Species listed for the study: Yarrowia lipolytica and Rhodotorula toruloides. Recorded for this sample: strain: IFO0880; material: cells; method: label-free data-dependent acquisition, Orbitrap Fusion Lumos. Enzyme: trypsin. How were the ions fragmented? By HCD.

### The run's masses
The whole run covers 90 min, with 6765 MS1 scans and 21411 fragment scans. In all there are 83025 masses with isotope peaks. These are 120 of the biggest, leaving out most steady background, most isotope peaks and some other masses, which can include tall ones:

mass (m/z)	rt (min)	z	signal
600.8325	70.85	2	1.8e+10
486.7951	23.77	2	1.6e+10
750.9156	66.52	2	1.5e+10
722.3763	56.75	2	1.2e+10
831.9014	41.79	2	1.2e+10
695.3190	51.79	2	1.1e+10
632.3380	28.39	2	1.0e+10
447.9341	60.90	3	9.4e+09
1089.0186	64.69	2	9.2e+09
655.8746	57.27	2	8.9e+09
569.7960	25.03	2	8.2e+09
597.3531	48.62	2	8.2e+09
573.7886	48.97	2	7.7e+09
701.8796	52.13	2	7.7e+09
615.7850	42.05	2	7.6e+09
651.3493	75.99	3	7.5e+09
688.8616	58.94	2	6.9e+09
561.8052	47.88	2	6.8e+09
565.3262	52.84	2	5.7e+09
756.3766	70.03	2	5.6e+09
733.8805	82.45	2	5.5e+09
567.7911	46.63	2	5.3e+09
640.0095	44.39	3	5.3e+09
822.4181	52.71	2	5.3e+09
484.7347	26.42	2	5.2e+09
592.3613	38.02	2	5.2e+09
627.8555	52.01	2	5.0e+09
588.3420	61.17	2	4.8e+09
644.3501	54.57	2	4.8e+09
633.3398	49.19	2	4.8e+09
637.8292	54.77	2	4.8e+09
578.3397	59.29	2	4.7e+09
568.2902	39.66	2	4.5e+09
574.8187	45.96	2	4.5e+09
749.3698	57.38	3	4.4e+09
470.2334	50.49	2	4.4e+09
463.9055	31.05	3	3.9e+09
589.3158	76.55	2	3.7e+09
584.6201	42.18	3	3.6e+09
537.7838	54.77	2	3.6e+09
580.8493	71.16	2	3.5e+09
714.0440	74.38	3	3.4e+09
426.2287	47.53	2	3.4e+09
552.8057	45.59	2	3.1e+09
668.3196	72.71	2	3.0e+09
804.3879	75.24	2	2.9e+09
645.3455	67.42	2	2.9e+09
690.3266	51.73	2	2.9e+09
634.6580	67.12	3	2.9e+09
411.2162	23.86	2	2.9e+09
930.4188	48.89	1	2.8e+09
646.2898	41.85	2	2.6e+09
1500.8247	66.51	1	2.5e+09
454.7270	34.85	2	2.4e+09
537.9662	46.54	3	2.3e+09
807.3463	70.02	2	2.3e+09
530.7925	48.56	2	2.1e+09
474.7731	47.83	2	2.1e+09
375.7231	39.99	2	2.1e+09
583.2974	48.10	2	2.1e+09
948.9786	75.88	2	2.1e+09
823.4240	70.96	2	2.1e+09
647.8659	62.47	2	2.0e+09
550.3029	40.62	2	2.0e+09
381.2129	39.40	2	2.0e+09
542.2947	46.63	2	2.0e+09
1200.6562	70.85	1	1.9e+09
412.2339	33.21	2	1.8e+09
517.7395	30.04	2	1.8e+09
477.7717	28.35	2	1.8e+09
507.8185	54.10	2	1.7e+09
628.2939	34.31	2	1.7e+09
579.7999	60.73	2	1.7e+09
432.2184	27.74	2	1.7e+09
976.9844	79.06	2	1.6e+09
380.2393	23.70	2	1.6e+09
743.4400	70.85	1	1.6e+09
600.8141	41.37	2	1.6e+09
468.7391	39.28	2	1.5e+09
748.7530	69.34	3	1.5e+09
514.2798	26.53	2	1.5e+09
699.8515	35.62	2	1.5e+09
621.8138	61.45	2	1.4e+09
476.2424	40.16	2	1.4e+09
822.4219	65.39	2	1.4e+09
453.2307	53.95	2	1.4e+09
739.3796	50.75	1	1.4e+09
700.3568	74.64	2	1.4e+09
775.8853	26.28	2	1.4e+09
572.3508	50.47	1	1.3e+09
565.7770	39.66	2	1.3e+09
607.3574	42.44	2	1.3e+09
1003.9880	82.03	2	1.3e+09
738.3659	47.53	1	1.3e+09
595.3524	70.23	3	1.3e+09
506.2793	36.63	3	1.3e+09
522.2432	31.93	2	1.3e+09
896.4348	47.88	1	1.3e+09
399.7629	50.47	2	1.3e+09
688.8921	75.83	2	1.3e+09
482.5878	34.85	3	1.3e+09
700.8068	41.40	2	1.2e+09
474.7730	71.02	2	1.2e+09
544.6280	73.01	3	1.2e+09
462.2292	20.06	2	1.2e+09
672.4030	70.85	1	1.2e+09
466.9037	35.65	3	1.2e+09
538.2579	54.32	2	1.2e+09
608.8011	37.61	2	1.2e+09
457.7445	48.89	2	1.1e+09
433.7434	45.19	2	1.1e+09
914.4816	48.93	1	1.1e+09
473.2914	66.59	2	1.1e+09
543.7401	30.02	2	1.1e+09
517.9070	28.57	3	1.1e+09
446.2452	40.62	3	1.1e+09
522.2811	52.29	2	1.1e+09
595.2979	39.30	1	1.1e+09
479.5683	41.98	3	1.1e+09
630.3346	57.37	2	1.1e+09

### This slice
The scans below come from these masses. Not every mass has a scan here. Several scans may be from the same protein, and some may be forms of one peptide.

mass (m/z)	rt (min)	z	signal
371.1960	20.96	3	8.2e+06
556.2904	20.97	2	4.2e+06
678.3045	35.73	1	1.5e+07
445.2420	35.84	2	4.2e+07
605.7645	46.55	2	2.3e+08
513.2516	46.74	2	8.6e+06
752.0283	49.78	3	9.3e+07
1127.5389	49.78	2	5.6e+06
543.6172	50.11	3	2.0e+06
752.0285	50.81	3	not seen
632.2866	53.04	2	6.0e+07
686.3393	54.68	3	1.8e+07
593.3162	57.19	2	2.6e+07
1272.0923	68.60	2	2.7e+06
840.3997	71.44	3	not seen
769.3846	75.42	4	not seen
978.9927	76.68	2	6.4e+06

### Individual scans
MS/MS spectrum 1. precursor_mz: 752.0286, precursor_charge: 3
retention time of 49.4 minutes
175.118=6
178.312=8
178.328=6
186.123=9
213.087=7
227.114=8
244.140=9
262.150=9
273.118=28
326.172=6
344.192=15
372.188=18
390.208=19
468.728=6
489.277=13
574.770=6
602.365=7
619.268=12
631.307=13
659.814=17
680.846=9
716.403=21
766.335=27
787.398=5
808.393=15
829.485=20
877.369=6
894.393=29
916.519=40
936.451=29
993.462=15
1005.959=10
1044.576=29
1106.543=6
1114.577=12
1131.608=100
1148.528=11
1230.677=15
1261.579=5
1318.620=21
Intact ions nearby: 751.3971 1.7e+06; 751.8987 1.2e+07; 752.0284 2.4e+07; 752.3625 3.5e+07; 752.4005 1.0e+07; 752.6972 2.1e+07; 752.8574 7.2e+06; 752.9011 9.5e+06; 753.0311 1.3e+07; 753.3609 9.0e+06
Suggested sequence: SRPPPGSEQPDLVQFGEEER [90%]
From: Coatomer subunit beta' (FGENESH: predicted gene_1.424, A0A0K3C6U5)
Explained peaks: 175.118 y1, 619.268 y5, 766.335 y6, 894.393 y7, 993.462 y8, 1106.543 y9, 1318.620 y11, 659.814 y11++, 244.140 b2, 808.393 b8, 936.451 b9, 468.728 b9++, 1148.528 b11, 574.770 b11++, 631.307 b12++, 680.846 b13++, 877.369 y7-NH3, 227.114 b2-NH3, 213.087 int. PD, 326.172 int. PDL
Likely also present: SANVSQSLNLVQSR, 2+, precursor 751.90. Ions: 262.150 y2, 273.118 b3, 372.188 b4, 390.208 y3, 489.277 y4, 716.403 y6, 829.485 y7, 916.519 y8, 1044.576 y9, 1131.608 y10, 1230.677 y11

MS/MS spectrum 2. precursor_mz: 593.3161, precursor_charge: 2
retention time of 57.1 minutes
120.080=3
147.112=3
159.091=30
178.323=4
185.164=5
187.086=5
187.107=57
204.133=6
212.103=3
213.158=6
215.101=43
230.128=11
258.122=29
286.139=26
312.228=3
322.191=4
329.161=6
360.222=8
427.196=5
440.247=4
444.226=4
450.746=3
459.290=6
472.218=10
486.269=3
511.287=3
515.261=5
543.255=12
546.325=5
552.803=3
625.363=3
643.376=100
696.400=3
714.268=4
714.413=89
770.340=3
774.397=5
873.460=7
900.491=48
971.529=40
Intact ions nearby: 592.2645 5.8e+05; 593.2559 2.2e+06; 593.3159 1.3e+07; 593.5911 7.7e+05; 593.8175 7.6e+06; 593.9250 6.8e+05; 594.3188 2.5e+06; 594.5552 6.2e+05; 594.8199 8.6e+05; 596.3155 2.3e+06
Suggested sequence: DVAWAPSVGVGK [99%]
From: Protein transporter SEC13 (FGENESH: predicted gene_9.227, A0A0K3CKP6)
Explained peaks: 147.112 y1, 204.133 y2, 360.222 y4, 459.290 y5, 546.325 y6, 643.376 y7, 322.191 y7++, 714.413 y8, 900.491 y9, 450.746 y9++, 971.529 y10, 486.269 y10++, 215.101 b2, 286.139 b3, 472.218 b4, 543.255 b5, 625.363 y7-H2O, 696.400 y8-H2O, 187.107 a2, 444.226 a4, 515.261 a5, 230.128 int. AW-CO, 258.122 int. AW, 329.161 int. AWA, 440.247 int. PSVGV, 159.091 immonium W

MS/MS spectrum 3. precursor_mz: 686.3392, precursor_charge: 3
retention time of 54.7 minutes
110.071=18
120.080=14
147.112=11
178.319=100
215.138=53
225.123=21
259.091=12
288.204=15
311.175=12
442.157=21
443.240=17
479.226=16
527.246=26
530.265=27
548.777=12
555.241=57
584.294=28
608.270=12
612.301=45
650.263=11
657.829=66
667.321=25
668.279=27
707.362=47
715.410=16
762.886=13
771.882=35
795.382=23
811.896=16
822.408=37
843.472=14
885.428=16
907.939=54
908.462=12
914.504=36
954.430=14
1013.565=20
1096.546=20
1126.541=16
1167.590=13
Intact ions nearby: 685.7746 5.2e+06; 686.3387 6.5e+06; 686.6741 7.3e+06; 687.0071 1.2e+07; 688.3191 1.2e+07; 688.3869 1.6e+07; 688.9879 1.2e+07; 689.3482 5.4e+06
Suggested sequence: ELGNTEVFASTLQHSPNGR [99%]
From: Coatomer subunit beta' (FGENESH: predicted gene_1.424, A0A0K3C6U5)
Explained peaks: 530.265 y5, 667.321 y6, 795.382 y7, 908.462 y8, 1096.546 y10, 548.777 y10++, 1167.590 y11, 584.294 y11++, 657.829 y12++, 707.362 y13++, 771.882 y14++, 822.408 y15++, 907.939 y17++, 225.123 b2-H2O, 215.138 a2, 110.071 immonium H, 120.080 immonium F

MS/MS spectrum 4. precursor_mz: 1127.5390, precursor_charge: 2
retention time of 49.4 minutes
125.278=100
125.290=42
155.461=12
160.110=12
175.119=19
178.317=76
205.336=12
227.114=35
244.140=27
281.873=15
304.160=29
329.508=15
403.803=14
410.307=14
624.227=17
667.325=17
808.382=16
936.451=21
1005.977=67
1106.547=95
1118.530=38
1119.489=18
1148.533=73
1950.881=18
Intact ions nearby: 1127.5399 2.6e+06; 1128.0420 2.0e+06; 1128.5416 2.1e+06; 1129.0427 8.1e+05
The same neutral mass as scan 1, at another charge and at about the same time. Recurring here: scan 1's b2, b9, b11, y1 and y9.
Suggested sequence: SRPPPGSEQPDLVQFGEEER [90%]
From: Coatomer subunit beta' (FGENESH: predicted gene_1.424, A0A0K3C6U5)
Explained peaks: 175.119 y1, 304.160 y2, 1106.547 y9, 1005.977 y18++, 244.140 b2, 936.451 b9, 1148.533 b11, 227.114 b2-NH3, 1118.530 precursor-H2O++

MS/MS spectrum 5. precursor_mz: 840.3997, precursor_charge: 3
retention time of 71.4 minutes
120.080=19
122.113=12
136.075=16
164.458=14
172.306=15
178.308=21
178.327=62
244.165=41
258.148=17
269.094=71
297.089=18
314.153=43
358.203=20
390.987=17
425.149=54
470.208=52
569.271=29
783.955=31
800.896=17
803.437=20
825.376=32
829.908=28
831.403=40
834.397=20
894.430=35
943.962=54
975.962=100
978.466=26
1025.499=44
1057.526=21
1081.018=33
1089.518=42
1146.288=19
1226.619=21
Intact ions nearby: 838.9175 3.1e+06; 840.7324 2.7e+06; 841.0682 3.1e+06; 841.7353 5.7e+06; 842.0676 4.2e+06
Suggested sequence: C(nem)IQVYEGHTHYIM(ox)NLAFNPK [90%]
From: Coatomer subunit beta' (FGENESH: predicted gene_1.424, A0A0K3C6U5)
Explained peaks: 244.165 y2, 358.203 y3, 803.437 y7, 1226.619 y10, 829.908 y14++, 894.430 y15++, 975.962 y16++, 1025.499 y17++, 1089.518 y18++, 470.208 b3, 569.271 b4, 943.962 y16-CH4SO++, 1057.526 y18-CH4SO++, 1081.018 y18-NH3++, 314.153 a2, 834.397 precursor-H2O+++, 120.080 immonium F, 136.075 immonium Y

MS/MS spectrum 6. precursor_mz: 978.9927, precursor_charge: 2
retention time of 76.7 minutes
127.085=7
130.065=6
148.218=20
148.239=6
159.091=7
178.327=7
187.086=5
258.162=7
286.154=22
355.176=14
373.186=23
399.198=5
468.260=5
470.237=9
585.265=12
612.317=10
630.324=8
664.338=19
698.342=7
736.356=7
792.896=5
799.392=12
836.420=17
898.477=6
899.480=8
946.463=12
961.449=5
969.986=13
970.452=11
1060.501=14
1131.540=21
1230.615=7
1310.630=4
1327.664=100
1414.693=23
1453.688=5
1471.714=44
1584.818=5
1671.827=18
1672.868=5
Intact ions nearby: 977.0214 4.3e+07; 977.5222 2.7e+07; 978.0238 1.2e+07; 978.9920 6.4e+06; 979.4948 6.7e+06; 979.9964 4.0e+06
Suggested sequence: VWSLGSPVANFTLDAHDK [99%]
From: Coatomer subunit beta' (FGENESH: predicted gene_1.424, A0A0K3C6U5)
Explained peaks: 399.198 y3, 470.237 y4, 585.265 y5, 698.342 y6, 799.392 y7, 946.463 y8, 1060.501 y9, 1131.540 y10, 1230.615 y11, 1327.664 y12, 664.338 y12++, 1414.693 y13, 1471.714 y14, 736.356 y14++, 792.896 y15++, 1671.827 y16, 836.420 y16++, 286.154 b2, 373.186 b3, 630.324 b6, 1310.630 y12-NH3, 1453.688 y14-H2O, 355.176 b3-H2O, 468.260 b4-H2O, 612.317 b6-H2O, 258.162 a2, 969.986 precursor-H2O++, 159.091 immonium W

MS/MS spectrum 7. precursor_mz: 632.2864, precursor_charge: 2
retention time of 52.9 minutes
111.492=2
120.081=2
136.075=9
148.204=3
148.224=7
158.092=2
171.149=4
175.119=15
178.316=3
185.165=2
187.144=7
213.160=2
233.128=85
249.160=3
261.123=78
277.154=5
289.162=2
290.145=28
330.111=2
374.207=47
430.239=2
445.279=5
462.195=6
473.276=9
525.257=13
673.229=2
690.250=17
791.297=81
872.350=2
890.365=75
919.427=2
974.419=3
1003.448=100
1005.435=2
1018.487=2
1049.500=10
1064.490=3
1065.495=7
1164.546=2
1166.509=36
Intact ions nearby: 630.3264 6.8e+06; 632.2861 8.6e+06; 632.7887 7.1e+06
Suggested sequence: PYLVTC(nem)GDDR [99%]
From: Coatomer subunit beta' (FGENESH: predicted gene_1.424, A0A0K3C6U5)
Explained peaks: 175.119 y1, 290.145 y2, 462.195 y4, 690.250 y5, 791.297 y6, 890.365 y7, 1003.448 y8, 1166.509 y9, 261.123 b2, 374.207 b3, 473.276 b4, 974.419 b8, 158.092 y1-NH3, 673.229 y5-NH3, 872.350 y7-H2O, 233.128 a2, 445.279 a4, 185.165 int. LV-CO, 213.160 int. LV, 249.160 int. YL-CO, 277.154 int. YL, 330.111 int. TC(nem), 136.075 immonium Y

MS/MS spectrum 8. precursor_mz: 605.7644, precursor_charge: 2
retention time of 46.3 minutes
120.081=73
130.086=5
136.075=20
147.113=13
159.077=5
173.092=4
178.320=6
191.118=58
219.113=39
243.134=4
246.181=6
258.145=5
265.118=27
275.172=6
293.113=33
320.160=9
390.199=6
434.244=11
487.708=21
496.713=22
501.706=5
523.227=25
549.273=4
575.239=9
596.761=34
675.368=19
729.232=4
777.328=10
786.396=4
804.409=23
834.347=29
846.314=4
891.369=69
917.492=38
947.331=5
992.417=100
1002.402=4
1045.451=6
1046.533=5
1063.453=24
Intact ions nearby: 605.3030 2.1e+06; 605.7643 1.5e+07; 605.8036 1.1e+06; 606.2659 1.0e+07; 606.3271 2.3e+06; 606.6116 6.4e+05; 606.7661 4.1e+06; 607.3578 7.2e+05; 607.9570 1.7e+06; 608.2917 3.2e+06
Suggested sequence: FATGGC(nem)DGMVK [99%]
From: Protein transporter SEC13 (FGENESH: predicted gene_9.227, A0A0K3CKP6)
Explained peaks: 147.113 y1, 246.181 y2, 434.244 y4, 549.273 y5, 777.328 y6, 834.347 y7, 891.369 y8, 992.417 y9, 496.713 y9++, 1063.453 y10, 219.113 b2, 320.160 b3, 130.086 y1-NH3, 487.708 y9-H2O++, 1045.451 y10-H2O, 523.227 y10-H2O++, 947.331 b9-H2O, 191.118 a2, 596.761 precursor-H2O++, 159.077 int. TG, 173.092 int. AT, 120.081 immonium F
Likely also present: YEIEATLDQK, 2+, precursor 605.30. Ions: 275.172 y2, 293.113 b2, 390.199 y3, 675.368 y6, 804.409 y7, 917.492 y8, 1046.533 y9

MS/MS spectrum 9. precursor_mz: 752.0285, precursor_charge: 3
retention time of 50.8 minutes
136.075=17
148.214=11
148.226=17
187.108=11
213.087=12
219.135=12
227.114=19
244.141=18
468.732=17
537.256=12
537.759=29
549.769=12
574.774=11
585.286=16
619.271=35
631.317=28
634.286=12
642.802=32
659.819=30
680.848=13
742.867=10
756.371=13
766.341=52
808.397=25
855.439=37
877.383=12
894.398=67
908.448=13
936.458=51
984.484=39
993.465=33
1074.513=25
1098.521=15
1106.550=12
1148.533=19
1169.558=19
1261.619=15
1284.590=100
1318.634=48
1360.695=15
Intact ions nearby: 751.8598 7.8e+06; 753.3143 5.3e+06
Same neutral mass as scan 4, in a different charge state. Recurring here: scan 4's b2, b9, b11 and y9.
Suggested sequence: SRPPPGSEQPDLVQFGEEER [90%]
From: Coatomer subunit beta' (FGENESH: predicted gene_1.424, A0A0K3C6U5)
Explained peaks: 619.271 y5, 766.341 y6, 894.398 y7, 993.465 y8, 1106.550 y9, 1318.634 y11, 659.819 y11++, 244.141 b2, 808.397 b8, 936.458 b9, 468.732 b9++, 1148.533 b11, 574.774 b11++, 1261.619 b12, 631.317 b12++, 1360.695 b13, 680.848 b13++, 227.114 b2-NH3, 213.087 int. PD

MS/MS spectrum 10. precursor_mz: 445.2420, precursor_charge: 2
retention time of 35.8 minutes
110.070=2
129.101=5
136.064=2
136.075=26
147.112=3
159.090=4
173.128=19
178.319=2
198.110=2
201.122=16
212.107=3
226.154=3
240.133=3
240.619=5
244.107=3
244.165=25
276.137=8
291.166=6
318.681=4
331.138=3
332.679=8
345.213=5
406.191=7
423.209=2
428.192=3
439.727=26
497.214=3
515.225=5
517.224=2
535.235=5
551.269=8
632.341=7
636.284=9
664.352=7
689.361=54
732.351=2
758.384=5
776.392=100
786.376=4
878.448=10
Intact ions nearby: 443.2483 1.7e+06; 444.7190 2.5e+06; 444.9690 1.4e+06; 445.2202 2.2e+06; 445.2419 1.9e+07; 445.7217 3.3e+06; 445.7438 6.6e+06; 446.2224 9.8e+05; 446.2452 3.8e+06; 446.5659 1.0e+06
Suggested sequence: ISGWTTPK [99%]
From: Aconitate hydratase, mitochondrial (AAT19DRAFT_11624, A0A2S9ZW40)
Explained peaks: 147.112 y1, 244.165 y2, 345.213 y3, 632.341 y5, 689.361 y6, 776.392 y7, 201.122 b2, 129.101 y1-H2O, 226.154 y2-H2O, 758.384 y7-H2O, 240.133 b3-H2O, 173.128 a2, 244.107 int. GW, 331.138 int. SGW, 159.090 immonium W
Likely also present: REHGALVDVYTEDGSK, 4+, precursor 444.72. Ions: 291.166 y3, 406.191 y4, 423.209 b3, 535.235 y5, 551.269 b5, 636.284 y6, 664.352 b6, 878.448 b8

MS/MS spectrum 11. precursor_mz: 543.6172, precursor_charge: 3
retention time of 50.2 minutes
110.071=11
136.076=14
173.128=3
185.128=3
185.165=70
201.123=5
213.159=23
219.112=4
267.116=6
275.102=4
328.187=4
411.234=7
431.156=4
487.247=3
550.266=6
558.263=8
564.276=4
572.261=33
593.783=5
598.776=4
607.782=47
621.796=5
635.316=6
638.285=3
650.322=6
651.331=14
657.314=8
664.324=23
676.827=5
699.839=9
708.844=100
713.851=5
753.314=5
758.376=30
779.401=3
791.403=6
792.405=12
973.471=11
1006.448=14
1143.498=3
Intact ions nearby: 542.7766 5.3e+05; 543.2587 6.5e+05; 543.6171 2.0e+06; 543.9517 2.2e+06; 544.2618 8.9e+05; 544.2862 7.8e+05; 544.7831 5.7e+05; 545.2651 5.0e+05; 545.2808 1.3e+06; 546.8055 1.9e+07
Suggested sequence: LVDSLQGHDGPVHALA [90%]
From: Protein transporter SEC13 (FGENESH: predicted gene_9.227, A0A0K3CKP6)
Explained peaks: 411.234 y4, 779.401 y8, 973.471 y10, 487.247 y10++, 651.331 y13++, 708.844 y14++, 758.376 y15++, 213.159 b2, 328.187 b3, 713.851 b14++, 185.128 y2-H2O, 699.839 y14-H2O++, 185.165 a2, 173.128 int. SL-CO, 201.123 int. SL, 110.071 immonium H

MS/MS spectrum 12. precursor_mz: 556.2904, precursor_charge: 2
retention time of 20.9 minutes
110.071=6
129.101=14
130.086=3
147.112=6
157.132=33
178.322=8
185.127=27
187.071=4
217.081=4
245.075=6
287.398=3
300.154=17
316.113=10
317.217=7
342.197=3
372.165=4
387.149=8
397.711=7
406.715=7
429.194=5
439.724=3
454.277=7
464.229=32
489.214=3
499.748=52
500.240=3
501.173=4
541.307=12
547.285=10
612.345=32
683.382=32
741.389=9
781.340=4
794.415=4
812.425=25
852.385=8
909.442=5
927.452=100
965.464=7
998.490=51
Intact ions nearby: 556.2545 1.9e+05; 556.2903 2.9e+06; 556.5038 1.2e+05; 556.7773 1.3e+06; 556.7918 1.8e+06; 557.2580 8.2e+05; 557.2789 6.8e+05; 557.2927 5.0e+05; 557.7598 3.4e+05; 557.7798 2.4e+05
Suggested sequence: IADEAASHGLK [99%]
From: Aconitate hydratase, mitochondrial (AAT19DRAFT_11624, A0A2S9ZW40)
Explained peaks: 147.112 y1, 317.217 y3, 454.277 y4, 541.307 y5, 612.345 y6, 683.382 y7, 342.197 y7++, 812.425 y8, 406.715 y8++, 927.452 y9, 464.229 y9++, 998.490 y10, 499.748 y10++, 185.127 b2, 300.154 b3, 429.194 b4, 500.240 b5, 852.385 b9, 965.464 b10, 129.101 y1-H2O, 130.086 y1-NH3, 794.415 y8-H2O, 397.711 y8-H2O++, 909.442 y9-H2O, 157.132 a2, 547.285 precursor-H2O++, 187.071 int. AD, 217.081 int. DE-CO, 245.075 int. DE, 316.113 int. ADE, 387.149 int. ADEA, 110.071 immonium H

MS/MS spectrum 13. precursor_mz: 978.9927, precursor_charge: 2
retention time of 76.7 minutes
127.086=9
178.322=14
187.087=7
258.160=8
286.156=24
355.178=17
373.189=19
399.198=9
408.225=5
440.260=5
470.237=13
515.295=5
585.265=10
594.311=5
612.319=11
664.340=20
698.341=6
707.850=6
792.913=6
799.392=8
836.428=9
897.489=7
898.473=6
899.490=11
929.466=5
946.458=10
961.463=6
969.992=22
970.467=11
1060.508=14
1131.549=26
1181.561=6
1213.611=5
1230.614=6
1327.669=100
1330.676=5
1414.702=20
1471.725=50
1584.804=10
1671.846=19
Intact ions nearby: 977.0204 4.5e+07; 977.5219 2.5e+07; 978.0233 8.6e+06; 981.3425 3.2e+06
The same precursor as scan 6 and at about the same time. The peaks in common include that scan's y11, y12, y12++, y13, y14, y15++, y16 and y16++.
Suggested sequence: VWSLGSPVANFTLDAHDK [99%]
From: Coatomer subunit beta' (FGENESH: predicted gene_1.424, A0A0K3C6U5)
Explained peaks: 399.198 y3, 470.237 y4, 585.265 y5, 698.341 y6, 799.392 y7, 946.458 y8, 1060.508 y9, 1131.549 y10, 1230.614 y11, 1327.669 y12, 664.340 y12++, 1414.702 y13, 707.850 y13++, 1471.725 y14, 1584.804 y15, 792.913 y15++, 1671.846 y16, 836.428 y16++, 929.466 y17++, 286.156 b2, 373.189 b3, 897.489 b9, 355.178 b3-H2O, 612.319 b6-H2O, 258.160 a2, 969.992 precursor-H2O++

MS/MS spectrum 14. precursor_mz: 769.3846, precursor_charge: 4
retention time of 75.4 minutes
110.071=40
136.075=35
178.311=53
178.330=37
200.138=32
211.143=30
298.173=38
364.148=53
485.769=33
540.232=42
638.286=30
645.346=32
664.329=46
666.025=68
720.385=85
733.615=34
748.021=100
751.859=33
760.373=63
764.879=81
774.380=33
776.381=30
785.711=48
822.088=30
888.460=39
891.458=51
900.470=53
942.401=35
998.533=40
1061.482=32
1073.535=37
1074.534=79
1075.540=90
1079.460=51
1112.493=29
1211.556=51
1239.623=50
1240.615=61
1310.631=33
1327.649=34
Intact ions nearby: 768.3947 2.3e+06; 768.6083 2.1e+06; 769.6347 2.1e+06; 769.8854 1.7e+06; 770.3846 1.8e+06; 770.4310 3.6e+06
Suggested sequence: unidentified

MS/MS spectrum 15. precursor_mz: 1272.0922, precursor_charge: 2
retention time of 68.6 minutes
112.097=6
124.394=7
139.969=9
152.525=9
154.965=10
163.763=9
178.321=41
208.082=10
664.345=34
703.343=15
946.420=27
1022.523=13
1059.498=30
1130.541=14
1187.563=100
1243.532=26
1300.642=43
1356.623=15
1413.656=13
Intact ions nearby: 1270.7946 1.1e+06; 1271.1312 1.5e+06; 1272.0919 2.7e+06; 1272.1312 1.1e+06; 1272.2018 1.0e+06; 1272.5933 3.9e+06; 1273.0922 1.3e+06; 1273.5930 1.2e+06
Suggested sequence: GHLENISNNC(triox)LIGAINEANGEANK [35%]
From: Aconitate hydratase, mitochondrial (AAT19DRAFT_11624, A0A2S9ZW40), if the peptide is right
Explained peaks: 703.343 y7, 946.420 y9, 1059.498 y10, 1130.541 y11, 1187.563 y12, 1300.642 y13, 664.345 b6, 1243.532 b11, 1356.623 b12, 1413.656 b13

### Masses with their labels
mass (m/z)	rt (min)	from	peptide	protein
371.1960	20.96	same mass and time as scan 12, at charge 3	IADEAASHGLK	Aconitate hydratase, mitochondrial (A0A2S9ZW40)
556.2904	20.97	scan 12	IADEAASHGLK	Aconitate hydratase, mitochondrial (A0A2S9ZW40)
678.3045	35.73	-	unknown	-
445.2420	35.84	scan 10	ISGWTTPK	Aconitate hydratase, mitochondrial (A0A2S9ZW40)
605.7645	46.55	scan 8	FATGGC(nem)DGMVK	Protein transporter SEC13 (A0A0K3CKP6)
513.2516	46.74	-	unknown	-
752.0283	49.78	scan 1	SRPPPGSEQPDLVQFGEEER	Coatomer subunit beta' (A0A0K3C6U5)
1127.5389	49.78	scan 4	SRPPPGSEQPDLVQFGEEER	Coatomer subunit beta' (A0A0K3C6U5)
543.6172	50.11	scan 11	LVDSLQGHDGPVHALA	Protein transporter SEC13 (A0A0K3CKP6)
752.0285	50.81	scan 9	SRPPPGSEQPDLVQFGEEER	Coatomer subunit beta' (A0A0K3C6U5)
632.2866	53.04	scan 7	PYLVTC(nem)GDDR	Coatomer subunit beta' (A0A0K3C6U5)
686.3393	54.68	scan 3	ELGNTEVFASTLQHSPNGR	Coatomer subunit beta' (A0A0K3C6U5)
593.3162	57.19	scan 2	DVAWAPSVGVGK	Protein transporter SEC13 (A0A0K3CKP6)
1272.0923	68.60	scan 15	GHLENISNNC(triox)LIGAINEANGEANK (only a guess)	Aconitate hydratase, mitochondrial (A0A2S9ZW40), if the peptide is right
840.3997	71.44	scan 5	C(nem)IQVYEGHTHYIM(ox)NLAFNPK	Coatomer subunit beta' (A0A0K3C6U5)
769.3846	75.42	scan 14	unknown	-
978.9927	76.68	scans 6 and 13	VWSLGSPVANFTLDAHDK	Coatomer subunit beta' (A0A0K3C6U5)

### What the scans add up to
- Scans 1, 3, 4, 5, 6, 7, 9 and 13: 5 peptides of Coatomer subunit beta' (FGENESH: predicted gene_1.424, A0A0K3C6U5). These scans cover residues 133-152, 168-185, 199-208, 346-364 and 814-833 of its 900 residues.
- Scans 2, 8 and 11: 3 peptides of Protein transporter SEC13 (FGENESH: predicted gene_9.227, A0A0K3CKP6). These scans cover residues 52-67, 193-203 and 232-243 of its 336 residues.
- Scans 10 and 12: 2 peptides of Aconitate hydratase, mitochondrial (AAT19DRAFT_11624, A0A2S9ZW40). These scans cover residues 240-247 and 401-411 of its 783 residues. Scan 15 may belong here too.